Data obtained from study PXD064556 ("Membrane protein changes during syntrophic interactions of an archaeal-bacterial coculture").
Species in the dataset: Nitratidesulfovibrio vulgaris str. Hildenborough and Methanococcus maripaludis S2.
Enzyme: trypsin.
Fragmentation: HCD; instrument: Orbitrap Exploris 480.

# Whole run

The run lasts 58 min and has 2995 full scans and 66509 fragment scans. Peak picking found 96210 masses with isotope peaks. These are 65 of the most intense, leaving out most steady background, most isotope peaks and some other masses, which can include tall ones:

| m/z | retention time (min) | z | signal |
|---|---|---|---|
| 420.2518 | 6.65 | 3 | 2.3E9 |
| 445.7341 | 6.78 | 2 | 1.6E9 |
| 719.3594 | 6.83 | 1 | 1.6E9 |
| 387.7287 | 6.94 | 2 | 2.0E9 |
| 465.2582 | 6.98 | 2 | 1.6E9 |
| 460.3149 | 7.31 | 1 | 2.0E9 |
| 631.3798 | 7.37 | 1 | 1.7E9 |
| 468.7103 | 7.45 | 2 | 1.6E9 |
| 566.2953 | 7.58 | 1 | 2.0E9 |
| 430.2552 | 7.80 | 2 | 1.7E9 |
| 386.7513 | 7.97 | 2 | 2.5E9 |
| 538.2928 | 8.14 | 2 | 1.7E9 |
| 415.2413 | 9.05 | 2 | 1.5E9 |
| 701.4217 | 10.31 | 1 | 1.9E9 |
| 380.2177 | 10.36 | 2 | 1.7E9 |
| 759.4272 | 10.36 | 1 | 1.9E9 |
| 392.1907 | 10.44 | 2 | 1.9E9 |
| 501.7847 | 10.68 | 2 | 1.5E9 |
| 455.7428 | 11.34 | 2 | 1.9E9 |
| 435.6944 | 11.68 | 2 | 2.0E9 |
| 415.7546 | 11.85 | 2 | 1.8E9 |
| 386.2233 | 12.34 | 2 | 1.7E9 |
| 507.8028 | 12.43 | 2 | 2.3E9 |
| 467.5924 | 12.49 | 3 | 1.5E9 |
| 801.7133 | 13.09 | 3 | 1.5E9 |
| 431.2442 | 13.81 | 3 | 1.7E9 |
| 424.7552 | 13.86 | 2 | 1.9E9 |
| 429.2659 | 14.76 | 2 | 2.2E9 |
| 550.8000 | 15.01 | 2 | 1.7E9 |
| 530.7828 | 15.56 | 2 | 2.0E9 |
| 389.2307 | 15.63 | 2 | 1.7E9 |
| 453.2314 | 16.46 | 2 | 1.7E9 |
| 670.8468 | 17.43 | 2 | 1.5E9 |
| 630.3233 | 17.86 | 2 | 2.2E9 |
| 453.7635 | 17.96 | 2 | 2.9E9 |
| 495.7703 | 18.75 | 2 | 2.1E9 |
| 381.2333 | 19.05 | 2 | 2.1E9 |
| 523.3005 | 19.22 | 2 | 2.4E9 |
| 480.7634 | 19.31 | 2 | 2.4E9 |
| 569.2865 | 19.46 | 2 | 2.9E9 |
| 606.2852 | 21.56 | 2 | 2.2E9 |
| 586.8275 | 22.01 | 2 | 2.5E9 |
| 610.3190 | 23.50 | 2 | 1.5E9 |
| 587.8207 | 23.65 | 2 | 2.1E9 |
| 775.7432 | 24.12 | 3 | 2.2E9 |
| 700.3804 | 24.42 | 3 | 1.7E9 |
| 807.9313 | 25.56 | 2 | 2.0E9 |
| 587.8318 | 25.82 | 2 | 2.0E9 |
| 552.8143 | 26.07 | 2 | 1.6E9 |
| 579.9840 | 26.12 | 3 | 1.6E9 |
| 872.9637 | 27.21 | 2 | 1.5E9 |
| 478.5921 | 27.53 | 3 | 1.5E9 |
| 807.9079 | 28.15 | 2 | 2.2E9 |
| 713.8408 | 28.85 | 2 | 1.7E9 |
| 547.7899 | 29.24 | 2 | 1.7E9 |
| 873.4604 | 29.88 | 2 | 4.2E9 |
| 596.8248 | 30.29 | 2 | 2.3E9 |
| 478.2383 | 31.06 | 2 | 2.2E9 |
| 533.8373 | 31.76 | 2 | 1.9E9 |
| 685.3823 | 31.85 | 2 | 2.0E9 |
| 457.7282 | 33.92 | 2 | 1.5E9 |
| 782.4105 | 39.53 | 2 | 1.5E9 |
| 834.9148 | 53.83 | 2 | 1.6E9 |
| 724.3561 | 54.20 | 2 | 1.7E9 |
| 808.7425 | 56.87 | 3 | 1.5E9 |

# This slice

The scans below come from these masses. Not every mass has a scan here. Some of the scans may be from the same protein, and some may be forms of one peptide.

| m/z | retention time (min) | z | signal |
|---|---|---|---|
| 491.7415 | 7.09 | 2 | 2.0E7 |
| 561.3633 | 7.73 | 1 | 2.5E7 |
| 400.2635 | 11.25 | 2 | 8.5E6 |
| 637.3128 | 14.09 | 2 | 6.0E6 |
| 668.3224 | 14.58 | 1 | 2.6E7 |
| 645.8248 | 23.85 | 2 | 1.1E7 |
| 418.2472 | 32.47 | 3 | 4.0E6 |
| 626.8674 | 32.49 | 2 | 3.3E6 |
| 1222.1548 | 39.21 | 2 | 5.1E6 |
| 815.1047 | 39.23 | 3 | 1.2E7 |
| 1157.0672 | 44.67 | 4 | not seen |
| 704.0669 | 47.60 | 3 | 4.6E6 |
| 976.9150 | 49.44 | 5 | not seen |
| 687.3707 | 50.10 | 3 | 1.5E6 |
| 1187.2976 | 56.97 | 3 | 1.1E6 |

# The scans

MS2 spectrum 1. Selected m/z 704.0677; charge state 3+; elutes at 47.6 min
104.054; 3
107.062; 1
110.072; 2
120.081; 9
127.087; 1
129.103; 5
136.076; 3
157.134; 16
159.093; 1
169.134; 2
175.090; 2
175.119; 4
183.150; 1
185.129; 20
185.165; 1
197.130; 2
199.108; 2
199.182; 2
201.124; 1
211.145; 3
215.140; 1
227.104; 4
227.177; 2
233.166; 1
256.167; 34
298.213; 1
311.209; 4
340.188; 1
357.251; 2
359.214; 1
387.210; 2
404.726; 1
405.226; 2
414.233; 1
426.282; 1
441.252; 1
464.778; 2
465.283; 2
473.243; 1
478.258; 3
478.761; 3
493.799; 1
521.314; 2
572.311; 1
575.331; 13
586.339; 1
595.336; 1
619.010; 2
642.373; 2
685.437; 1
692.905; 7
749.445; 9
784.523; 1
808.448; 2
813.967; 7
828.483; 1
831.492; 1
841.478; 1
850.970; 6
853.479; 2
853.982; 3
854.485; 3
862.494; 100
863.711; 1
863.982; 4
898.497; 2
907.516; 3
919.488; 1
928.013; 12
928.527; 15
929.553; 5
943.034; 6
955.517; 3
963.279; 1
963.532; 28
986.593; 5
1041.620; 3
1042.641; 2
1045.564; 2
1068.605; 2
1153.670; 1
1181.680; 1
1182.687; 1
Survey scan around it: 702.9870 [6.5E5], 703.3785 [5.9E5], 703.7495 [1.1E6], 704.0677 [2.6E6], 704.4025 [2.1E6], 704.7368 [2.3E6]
Top hit: ALAMPEITLEQEVAALVRR, 99%
Protein: Hydantoinase/oxoprolinase family protein (DVU_0029, Q72G32, Nitratidesulfovibrio vulgaris)
Annotation: 862.494: y15++ | 256.167: b3 | 963.532: y17++ | 185.129: b2 | 157.134: a2 | 928.013: y16++ | 749.445: y13++ | 692.905: y12++ | 813.967: y14++ | 227.104: internal-PE | 175.119: y1 | 854.485: y15-NH3++ isotope | 104.054: imm. M | 853.982: y15-NH3++ | 1041.620: y9 | 521.314: y9++ | 642.373: y11++ | 387.210: b4 | 199.108: internal-PE-CO | 619.010: y16+++ | 197.130: internal-IT-H2O | 359.214: a4 | 340.188: internal-PEI | 215.140: internal-IT | 784.523: y7

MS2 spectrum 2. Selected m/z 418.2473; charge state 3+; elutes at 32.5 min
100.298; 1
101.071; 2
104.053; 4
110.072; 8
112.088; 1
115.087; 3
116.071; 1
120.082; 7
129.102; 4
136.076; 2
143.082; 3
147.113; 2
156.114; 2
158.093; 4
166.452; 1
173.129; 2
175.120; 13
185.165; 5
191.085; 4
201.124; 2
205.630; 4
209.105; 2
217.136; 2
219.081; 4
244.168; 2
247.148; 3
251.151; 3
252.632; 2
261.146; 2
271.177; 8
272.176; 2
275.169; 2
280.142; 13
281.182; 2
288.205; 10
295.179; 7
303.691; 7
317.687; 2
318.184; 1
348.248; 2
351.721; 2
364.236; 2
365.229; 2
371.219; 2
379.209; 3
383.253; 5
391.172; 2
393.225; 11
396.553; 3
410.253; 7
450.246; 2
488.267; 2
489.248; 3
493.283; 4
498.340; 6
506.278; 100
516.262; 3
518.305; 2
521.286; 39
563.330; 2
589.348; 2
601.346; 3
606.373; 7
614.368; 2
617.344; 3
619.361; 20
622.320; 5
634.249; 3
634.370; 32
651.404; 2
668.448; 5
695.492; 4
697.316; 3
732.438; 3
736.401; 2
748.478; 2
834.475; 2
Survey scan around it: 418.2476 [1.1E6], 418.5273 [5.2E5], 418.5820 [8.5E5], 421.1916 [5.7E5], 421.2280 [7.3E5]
Top hit: AAHLQLLSMLR, 99%
Protein: Nucleoside 2-deoxyribosyltransferase (DVU_2131, Q72A66, Nitratidesulfovibrio vulgaris)
Annotation: 506.278: y4 | 521.286: b5 | 634.370: b6 | 619.361: y5 | 175.120: y1 | 280.142: b3 | 393.225: b4 | 288.205: y2 | 271.177: y2-NH3 | 110.072: imm. H | 606.373: a6 | 158.093: y1-NH3 | 219.081: internal-SM | 104.053: imm. M | 191.085: internal-SM-CO | 601.346: y5-H2O | 251.151: internal-HL | 115.087: a2 | 489.248: y4-NH3 | 379.209: internal-HLQ | 617.344: b6-NH3 | 143.082: b2 | 317.687: b6++ | 252.632: b5-NH3++ | 365.229: b7-H2O++ | 488.267: y4-H2O | 209.105: internal-AH | 201.124: internal-LS | 173.129: internal-LS-CO | 101.071: imm. Q | 450.246: internal-AHLQ | 261.146: b5++ | 112.088: imm. R-NH3

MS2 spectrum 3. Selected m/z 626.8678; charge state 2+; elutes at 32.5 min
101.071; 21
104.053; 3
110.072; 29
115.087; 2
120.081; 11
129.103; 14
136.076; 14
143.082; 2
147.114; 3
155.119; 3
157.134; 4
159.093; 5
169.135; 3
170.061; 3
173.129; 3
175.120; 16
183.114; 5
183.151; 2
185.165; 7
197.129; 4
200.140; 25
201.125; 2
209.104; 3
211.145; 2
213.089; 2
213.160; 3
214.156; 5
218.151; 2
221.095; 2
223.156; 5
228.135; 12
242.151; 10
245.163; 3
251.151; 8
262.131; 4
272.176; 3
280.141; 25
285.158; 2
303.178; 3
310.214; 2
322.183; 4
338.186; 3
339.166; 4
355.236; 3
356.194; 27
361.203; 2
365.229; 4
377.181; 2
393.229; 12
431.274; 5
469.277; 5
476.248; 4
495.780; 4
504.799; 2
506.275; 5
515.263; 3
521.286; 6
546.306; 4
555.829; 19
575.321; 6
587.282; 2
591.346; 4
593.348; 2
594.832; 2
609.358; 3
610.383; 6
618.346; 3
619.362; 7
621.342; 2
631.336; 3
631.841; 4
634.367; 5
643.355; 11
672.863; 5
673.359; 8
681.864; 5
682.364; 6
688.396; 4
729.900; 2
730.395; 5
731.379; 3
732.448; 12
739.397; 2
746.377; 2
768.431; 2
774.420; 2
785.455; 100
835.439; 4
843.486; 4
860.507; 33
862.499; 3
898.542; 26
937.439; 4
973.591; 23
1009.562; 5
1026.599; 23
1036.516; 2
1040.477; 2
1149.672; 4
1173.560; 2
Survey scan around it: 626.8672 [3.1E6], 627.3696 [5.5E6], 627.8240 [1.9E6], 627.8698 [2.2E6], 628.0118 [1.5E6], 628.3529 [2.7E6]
Same neutral mass as scan 2, in a different charge state and at about the same time. Recurring here: that scan's b2, b3, b4, b5, b6, y1, y4 and y5.
Top hit: AAHLQLLSMLR, 99%
Protein: Nucleoside 2-deoxyribosyltransferase (DVU_2131, Q72A66, Nitratidesulfovibrio vulgaris)
Annotation: 860.507: y7 | 110.072: imm. H | 280.141: b3 | 973.591: y8 | 101.071: imm. Q | 555.829: y9++ | 175.120: y1 | 393.229: b4 | 732.448: y6 | 619.362: y5 | 521.286: b5 | 506.275: y4 | 634.367: b6 | 262.131: b3-H2O | 365.229: b7-H2O++ | 591.346: y10++ | 843.486: y7-NH3 | 355.236: internal-LQL | 104.053: imm. M | 115.087: a2 | 143.082: b2

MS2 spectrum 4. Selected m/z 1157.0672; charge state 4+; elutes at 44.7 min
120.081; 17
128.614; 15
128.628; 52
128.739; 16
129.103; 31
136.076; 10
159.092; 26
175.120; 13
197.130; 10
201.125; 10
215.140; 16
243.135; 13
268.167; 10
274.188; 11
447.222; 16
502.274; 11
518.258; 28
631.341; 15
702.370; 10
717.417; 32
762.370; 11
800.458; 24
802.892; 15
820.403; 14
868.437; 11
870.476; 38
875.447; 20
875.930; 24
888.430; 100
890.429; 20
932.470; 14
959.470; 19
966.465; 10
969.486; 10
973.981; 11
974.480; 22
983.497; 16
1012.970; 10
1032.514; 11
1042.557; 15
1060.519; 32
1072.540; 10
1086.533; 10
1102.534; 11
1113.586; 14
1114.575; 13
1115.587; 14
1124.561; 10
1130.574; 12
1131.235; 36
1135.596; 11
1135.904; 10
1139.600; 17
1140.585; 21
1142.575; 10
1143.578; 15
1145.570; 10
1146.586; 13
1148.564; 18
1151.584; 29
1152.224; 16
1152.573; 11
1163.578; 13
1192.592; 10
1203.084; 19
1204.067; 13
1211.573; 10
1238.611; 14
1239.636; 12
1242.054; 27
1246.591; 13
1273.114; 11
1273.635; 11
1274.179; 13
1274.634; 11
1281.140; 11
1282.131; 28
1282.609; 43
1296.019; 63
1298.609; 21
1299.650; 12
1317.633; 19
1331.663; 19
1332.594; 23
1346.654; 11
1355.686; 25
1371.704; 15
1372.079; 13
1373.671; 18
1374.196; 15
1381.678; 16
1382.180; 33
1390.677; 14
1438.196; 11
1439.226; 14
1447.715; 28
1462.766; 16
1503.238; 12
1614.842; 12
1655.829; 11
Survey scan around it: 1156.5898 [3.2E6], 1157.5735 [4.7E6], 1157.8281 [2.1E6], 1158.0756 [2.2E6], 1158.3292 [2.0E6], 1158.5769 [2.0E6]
Top hit: no peptide assigned

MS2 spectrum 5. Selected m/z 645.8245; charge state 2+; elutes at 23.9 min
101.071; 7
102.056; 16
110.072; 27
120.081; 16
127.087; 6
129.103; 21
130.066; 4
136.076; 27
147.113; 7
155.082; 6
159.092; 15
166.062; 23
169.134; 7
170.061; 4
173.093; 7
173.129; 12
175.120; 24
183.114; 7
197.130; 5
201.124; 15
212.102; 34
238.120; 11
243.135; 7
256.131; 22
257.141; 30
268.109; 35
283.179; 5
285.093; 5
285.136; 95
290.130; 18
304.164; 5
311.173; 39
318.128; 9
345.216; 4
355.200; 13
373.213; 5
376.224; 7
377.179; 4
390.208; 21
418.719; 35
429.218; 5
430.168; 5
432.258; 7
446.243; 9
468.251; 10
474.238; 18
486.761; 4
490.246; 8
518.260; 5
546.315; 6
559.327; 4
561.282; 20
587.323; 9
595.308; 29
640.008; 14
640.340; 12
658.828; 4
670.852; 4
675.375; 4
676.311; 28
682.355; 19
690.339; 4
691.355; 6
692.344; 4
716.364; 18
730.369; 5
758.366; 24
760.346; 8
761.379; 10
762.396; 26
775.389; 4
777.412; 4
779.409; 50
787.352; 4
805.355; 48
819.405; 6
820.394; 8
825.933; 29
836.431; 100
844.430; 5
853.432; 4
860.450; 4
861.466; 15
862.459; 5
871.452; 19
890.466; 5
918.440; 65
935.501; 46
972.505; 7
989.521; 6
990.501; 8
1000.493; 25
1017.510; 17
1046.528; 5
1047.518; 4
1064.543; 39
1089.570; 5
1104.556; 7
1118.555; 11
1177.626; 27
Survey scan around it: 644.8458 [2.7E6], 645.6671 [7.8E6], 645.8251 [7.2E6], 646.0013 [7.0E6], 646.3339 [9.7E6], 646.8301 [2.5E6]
Top hit: WDQVSDAIAASK, 90%
Protein: Zinc metalloprotease (DVU_0865, Q72DR4, Nitratidesulfovibrio vulgaris)
Annotation: 762.396: y8 | 129.103: y1-H2O | 159.092: imm. W | 861.466: y9 | 972.505: y10-NH3 | 147.113: y1 | 1104.556: y11 | 101.071: imm. Q | 376.224: y4 | 989.521: y10 | 844.430: y9-NH3 | 430.168: b3 | 675.375: y7 | 486.761: y10-NH3++
Probable second peptide in the scan: FHPNVYLEVGPSYKER [z=3] - 175.120: y1 | 285.136: b2 | 304.164: y2 | 432.258: y3 | 682.355: y5 | 758.366: b6 | 779.409: y6 | 836.431: y7 | 871.452: b7 | 935.501: y8 | 1000.493: b8 | 1064.543: y9 | 1177.626: y10

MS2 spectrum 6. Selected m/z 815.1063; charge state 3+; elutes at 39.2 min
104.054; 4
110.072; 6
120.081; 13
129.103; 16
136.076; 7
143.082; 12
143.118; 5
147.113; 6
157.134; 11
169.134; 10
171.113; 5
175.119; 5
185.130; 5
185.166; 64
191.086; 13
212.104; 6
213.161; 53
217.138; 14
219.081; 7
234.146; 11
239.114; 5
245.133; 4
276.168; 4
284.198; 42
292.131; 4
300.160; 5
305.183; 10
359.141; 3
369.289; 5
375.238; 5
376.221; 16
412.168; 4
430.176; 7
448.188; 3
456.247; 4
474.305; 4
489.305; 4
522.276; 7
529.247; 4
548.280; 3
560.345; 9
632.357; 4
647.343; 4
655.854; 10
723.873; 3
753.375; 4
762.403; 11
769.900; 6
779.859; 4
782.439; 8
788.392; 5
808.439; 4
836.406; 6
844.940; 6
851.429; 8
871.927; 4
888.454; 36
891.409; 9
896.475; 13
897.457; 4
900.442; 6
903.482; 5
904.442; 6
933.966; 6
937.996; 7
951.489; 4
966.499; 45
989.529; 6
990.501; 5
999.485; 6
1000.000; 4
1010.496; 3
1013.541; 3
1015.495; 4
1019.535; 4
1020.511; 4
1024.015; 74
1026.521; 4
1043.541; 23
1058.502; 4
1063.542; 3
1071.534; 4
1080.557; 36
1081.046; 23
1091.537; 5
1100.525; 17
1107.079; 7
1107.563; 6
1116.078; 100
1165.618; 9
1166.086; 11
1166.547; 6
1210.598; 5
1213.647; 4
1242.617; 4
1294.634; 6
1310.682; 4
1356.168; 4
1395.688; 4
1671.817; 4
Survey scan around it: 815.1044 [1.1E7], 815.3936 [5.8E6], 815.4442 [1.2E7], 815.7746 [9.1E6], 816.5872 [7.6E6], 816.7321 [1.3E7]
Relative to scan 5, the neutral mass is about 1152.66 Da heavier. Shared peaks include that scan's y1, y4, y8 and y10.
Top hit: IVAIDGVSIERWDQVSDAIAASK, 99%
Protein: Zinc metalloprotease (DVU_0865, Q72DR4, Nitratidesulfovibrio vulgaris)
Annotation: 1116.078: y21++ | 1024.015: y19++ | 185.166: a2 | 213.161: b2 | 966.499: y18++ | 284.198: b3 | 1080.557: y20++ | 888.454: y16++ | 376.221: y4 | 129.103: y1-H2O | 143.082: internal-AA | 234.146: y2 | 157.134: internal-AI-CO | 762.403: y8 | 305.183: y3 | 1165.618: y22++ | 560.345: y6 | 430.176: internal-WDQ | 1107.079: y21-H2O++ | 937.996: y17++ | 989.529: y10 | 1107.563: y21-NH3++ | 933.966: b17-NH3++ | 844.940: y15++ | 147.113: y1 | 788.392: y14++ | 143.118: internal-VA-CO | 185.130: internal-AI | 171.113: internal-VA | 1015.495: y19-NH3++ | 529.247: internal-WDQV | 489.305: y5 | 723.873: y13++
Probable second peptide in the scan: SMGTAVGFSFFSHSIYGGGGPGIFNGNHVVTR [z=4] - 175.119: y1 | 219.081: b2 | 276.168: y2 | 375.238: y3 | 448.188: b5 | 474.305: y4 | 896.475: y8 | 1043.541: y9 | 1213.647: y11

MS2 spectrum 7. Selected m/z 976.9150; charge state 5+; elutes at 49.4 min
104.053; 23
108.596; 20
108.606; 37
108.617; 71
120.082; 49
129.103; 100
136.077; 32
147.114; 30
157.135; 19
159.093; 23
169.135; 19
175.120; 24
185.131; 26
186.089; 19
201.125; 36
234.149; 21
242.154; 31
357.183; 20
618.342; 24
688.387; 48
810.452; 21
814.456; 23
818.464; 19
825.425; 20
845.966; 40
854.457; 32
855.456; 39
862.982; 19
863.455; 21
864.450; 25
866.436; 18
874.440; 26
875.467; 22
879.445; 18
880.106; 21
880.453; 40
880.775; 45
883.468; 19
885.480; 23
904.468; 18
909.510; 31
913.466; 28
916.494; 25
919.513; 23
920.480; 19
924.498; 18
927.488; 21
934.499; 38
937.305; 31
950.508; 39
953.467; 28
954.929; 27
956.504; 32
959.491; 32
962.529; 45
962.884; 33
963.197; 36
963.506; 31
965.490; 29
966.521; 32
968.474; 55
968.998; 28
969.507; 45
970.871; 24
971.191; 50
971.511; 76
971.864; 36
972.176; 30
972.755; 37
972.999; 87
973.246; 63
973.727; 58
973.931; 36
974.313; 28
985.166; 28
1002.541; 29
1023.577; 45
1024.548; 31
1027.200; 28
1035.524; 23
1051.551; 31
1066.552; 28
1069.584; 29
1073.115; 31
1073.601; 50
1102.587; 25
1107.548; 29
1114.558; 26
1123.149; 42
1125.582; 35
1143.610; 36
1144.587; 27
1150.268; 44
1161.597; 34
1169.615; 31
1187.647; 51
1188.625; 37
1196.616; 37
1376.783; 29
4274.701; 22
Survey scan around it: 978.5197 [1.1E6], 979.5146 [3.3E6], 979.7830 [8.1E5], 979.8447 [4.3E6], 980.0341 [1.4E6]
Top hit: unassigned

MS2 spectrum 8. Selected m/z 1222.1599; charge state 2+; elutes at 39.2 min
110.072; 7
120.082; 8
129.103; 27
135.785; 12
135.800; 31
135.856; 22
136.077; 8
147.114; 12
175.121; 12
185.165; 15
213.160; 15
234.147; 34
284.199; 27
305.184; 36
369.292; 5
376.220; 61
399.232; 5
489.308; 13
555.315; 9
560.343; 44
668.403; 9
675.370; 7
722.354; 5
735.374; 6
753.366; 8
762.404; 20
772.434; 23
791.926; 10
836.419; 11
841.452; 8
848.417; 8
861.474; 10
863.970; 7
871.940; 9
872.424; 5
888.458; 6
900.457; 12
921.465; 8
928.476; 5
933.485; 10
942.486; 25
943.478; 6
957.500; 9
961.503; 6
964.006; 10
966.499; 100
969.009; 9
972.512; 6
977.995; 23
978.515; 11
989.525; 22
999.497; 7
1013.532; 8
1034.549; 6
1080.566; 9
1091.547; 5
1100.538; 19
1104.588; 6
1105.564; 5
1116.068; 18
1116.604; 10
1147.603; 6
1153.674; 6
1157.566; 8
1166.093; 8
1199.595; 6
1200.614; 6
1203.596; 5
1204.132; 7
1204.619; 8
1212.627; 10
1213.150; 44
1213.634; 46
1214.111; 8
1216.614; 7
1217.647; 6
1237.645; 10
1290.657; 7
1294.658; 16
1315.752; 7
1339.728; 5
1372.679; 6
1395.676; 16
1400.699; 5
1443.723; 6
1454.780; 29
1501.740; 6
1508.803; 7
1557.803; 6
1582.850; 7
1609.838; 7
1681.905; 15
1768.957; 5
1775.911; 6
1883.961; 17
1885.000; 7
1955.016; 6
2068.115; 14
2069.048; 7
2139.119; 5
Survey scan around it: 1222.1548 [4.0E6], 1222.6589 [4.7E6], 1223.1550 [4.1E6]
The same neutral mass as scan 6, at another charge and at about the same time. Recurring here: scan 6's y5, y6, y8, y10, y16++, y18++, y20++ and y21++.
Top hit: IVAIDGVSIERWDQVSDAIAASK, 99%
Protein: Zinc metalloprotease (DVU_0865, Q72DR4, Nitratidesulfovibrio vulgaris)
Annotation: 966.499: y18++ | 376.220: y4 | 1213.634: p-NH3++ | 1213.150: p-H2O++ | 560.343: y6 | 305.184: y3 | 234.147: y2 | 1454.780: b13 | 129.103: y1-H2O | 284.199: b3 | 942.486: b17++ | 977.995: b18++ | 989.525: y10 | 762.404: y8 | 1116.068: y21++ | 1883.961: b17 | 1681.905: b15 | 185.165: a2 | 213.160: b2 | 2068.115: b19 | 489.308: y5 | 147.114: y1 | 836.419: y15-NH3++ | 861.474: y9 | 791.926: b14++ | 933.485: b17-H2O++ | 1080.566: y20++ | 668.403: b7 | 957.500: y18-H2O++ | 969.009: b18-H2O++ | 841.452: b15++ | 1290.657: y12 | 1582.850: b14 | 675.370: y7 | 1557.803: y14-H2O | 1955.016: b18 | 1153.674: b11 | 888.458: y16++ | 1775.911: y16 | 972.512: y10-NH3 | 1034.549: b19++ | 1339.728: b12 | 2139.119: b20 | 1105.564: b21++ | 1768.957: b16

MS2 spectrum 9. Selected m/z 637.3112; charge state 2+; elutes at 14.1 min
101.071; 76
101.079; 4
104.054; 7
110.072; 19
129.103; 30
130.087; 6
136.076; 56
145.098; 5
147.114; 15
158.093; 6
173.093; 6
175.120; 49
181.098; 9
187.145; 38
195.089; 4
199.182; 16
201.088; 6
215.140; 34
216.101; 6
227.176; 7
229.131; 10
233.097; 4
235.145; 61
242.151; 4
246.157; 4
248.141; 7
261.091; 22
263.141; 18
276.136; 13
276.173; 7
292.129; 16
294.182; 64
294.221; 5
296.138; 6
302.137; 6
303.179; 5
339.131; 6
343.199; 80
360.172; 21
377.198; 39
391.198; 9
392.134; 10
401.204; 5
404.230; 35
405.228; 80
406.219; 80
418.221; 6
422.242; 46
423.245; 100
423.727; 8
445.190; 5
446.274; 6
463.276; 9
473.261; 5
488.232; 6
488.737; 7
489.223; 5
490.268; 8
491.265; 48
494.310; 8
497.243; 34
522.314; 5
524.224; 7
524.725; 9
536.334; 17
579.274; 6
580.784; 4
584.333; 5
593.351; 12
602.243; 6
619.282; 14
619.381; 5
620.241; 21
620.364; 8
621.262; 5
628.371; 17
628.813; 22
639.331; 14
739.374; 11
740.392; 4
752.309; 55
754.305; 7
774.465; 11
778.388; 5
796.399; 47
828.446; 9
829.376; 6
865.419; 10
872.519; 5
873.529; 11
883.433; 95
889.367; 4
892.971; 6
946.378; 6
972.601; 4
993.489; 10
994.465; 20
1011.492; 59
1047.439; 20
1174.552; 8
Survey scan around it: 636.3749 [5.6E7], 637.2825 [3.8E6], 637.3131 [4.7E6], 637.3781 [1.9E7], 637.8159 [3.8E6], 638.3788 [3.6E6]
Top hit: VYQSGTFSTQR, 90%
Protein: Nucleoside 2-deoxyribosyltransferase (DVU_2131, Q72A66, Nitratidesulfovibrio vulgaris)
Annotation: 883.433: y8 | 101.071: imm. Q | 235.145: a2 | 1011.492: y9 | 136.076: imm. Y | 175.120: y1 | 491.265: y4 | 796.399: y7 | 404.230: y3 | 497.243: y9-H2O++ | 994.465: y9-NH3 | 263.141: b2 | 619.282: b6-NH3 | 739.374: y6 | 865.419: y8-H2O | 993.489: y9-H2O | 391.198: b3 | 1174.552: y10 | 579.274: y10-NH3++ | 158.093: y1-NH3 | 778.388: y7-H2O | 303.179: y2

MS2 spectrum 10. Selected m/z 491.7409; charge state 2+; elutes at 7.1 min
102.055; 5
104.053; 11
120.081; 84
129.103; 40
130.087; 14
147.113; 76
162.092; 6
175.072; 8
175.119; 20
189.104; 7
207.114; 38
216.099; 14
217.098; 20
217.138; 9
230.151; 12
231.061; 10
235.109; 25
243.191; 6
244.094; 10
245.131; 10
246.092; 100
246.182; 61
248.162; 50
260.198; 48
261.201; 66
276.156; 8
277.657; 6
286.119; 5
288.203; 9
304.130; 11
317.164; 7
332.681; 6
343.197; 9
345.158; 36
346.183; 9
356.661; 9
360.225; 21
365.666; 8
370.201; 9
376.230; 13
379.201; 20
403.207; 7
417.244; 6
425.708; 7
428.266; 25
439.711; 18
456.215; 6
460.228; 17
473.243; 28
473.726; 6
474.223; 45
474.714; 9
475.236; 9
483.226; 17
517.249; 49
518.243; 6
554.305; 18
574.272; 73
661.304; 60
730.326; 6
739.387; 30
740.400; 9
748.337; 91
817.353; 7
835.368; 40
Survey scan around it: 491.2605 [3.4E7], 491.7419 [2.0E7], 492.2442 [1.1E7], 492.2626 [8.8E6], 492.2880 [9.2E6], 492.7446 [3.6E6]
Top hit: NEGQHELR, 65%
Protein: Zinc metalloprotease (DVU_0865, Q72DR4, Nitratidesulfovibrio vulgaris), if the peptide is right
Annotation: 739.387: y6 | 175.119: y1 | 554.305: y4 | 483.226: p-NH3++ | 216.099: a2 | 244.094: b2 | 288.203: y2 | 370.201: y6++ | 425.708: y7-H2O++ | 277.657: y4++ | 332.681: y5-H2O++ | 417.244: y3 | 102.055: imm. E

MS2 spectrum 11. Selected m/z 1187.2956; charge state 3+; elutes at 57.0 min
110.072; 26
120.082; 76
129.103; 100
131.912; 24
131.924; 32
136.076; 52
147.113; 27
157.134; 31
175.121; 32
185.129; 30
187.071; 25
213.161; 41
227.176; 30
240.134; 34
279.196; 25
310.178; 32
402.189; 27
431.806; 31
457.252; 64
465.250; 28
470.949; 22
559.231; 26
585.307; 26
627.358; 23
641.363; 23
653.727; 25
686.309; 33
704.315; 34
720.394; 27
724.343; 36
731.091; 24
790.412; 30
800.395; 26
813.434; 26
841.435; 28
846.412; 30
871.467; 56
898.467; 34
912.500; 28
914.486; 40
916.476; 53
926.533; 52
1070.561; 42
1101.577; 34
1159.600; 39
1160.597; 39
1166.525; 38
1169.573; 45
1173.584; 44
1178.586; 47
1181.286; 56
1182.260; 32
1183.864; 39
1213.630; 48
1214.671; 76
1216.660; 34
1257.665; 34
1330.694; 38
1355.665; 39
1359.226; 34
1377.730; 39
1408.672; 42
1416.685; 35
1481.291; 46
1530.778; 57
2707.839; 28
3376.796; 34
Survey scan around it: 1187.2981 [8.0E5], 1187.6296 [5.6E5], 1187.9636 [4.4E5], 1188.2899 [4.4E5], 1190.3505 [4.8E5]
Top hit: unknown

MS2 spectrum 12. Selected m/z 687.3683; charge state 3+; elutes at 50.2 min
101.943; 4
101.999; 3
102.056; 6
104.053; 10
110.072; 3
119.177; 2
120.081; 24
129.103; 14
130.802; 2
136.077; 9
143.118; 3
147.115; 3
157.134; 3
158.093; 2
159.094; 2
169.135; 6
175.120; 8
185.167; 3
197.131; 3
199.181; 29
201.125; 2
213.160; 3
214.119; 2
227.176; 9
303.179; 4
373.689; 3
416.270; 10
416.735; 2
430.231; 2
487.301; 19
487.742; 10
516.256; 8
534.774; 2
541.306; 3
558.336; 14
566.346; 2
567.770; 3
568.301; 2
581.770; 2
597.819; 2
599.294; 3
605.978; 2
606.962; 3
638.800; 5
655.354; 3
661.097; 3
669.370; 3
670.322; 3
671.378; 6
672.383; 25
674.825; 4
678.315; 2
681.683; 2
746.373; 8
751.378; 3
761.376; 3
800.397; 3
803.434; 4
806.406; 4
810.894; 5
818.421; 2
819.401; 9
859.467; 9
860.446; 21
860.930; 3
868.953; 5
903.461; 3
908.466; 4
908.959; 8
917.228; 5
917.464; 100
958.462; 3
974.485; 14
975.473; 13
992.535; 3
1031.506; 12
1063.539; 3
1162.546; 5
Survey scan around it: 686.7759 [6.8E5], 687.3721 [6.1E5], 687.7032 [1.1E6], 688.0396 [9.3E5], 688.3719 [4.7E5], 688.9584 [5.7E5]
Top hit: LLPVMRDFLDGMNAALQR, 99%
Protein: Hydantoinase/oxoprolinase family protein (DVU_0029, Q72G32, Nitratidesulfovibrio vulgaris)
Annotation: 917.464: y16++ | 199.181: a2 | 672.383: y6 | 120.081: imm. F | 860.446: y8 | 487.301: y4 | 558.336: y5 | 975.473: y9 | 104.053: imm. M | 227.176: b2 | 819.401: y14++ | 908.959: y16-NH3++ | 746.373: internal-PVMRDF | 175.120: y1 | 169.135: internal-PV-CO | 810.894: y14-NH3++ | 908.466: y16-H2O++ | 303.179: y2 | 197.131: internal-PV | 655.354: y6-NH3 | 158.093: y1-NH3

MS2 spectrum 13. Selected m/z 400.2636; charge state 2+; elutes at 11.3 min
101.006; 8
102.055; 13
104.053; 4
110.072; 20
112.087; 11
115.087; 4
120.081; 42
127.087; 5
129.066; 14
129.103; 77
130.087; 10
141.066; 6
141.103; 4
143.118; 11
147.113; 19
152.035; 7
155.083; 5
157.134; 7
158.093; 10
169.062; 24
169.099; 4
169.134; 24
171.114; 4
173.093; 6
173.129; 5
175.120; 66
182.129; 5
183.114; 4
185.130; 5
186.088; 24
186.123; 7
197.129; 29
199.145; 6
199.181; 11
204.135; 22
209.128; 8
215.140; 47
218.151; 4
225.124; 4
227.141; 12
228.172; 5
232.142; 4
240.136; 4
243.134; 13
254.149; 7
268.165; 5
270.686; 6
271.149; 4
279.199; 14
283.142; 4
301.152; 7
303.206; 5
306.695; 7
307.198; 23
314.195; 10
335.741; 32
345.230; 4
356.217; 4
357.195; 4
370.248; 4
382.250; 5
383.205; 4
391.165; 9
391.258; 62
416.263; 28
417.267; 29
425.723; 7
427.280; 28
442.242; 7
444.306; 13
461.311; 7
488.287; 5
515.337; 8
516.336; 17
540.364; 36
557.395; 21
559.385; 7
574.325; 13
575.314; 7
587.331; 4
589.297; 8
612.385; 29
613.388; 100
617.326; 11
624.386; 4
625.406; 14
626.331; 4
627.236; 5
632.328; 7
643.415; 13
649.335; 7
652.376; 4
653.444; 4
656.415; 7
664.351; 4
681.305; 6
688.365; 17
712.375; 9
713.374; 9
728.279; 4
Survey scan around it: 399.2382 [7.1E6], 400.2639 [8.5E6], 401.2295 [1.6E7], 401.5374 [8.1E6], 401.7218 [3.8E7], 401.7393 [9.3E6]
Top hit: VGVKAGLR, 30%
Protein: Phage transcriptional regulator, AlpA (Dvul_1057, A0A0H3A994, Nitratidesulfovibrio vulgaris), if the peptide is right
Annotation: 129.103: a2 | 175.120: y1 | 391.258: p-H2O++ | 416.263: y4 | 625.406: b7 | 112.087: imm. R-NH3 | 158.093: y1-NH3 | 228.172: a3 | 370.248: internal-KAGL | 345.230: y3

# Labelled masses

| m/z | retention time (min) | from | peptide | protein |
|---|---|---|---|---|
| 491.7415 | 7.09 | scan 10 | NEGQHELR (uncertain) | Zinc metalloprotease (Q72DR4), if the peptide is right |
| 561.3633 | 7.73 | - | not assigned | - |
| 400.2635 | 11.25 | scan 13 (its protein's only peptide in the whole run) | VGVKAGLR (only a guess) | Phage transcriptional regulator, AlpA (A0A0H3A994), if the peptide is right (rests on one peptide) |
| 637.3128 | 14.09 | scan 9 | VYQSGTFSTQR | Nucleoside 2-deoxyribosyltransferase (Q72A66) |
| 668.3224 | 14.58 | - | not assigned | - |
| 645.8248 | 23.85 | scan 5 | WDQVSDAIAASK | Zinc metalloprotease (Q72DR4) |
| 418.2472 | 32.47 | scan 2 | AAHLQLLSMLR | Nucleoside 2-deoxyribosyltransferase (Q72A66) |
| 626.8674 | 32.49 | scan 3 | AAHLQLLSMLR | Nucleoside 2-deoxyribosyltransferase (Q72A66) |
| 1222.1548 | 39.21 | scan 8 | IVAIDGVSIERWDQVSDAIAASK | Zinc metalloprotease (Q72DR4) |
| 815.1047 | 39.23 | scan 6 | IVAIDGVSIERWDQVSDAIAASK | Zinc metalloprotease (Q72DR4) |
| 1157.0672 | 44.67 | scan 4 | not assigned | - |
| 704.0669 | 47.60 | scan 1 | ALAMPEITLEQEVAALVRR | Hydantoinase/oxoprolinase family protein (Q72G32) |
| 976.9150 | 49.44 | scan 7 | not assigned | - |
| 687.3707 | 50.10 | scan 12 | LLPVMRDFLDGMNAALQR | Hydantoinase/oxoprolinase family protein (Q72G32) |
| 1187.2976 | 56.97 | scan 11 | not assigned | - |

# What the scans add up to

- Scans 1 and 12: 2 peptides of Hydantoinase/oxoprolinase family protein (DVU_0029, Q72G32, Nitratidesulfovibrio vulgaris). These scans cover residues 214-231 and 408-426 of its 570 residues.
- Scans 2, 3 and 9: 2 peptides of Nucleoside 2-deoxyribosyltransferase (DVU_2131, Q72A66, Nitratidesulfovibrio vulgaris). These scans cover residues 22-32 and 35-45 of its 159 residues.
- Scans 5, 6 and 8: 2 peptides of Zinc metalloprotease (DVU_0865, Q72DR4, Nitratidesulfovibrio vulgaris). These scans cover residues 148-170 of its 354 residues. Scan 10 may belong here too.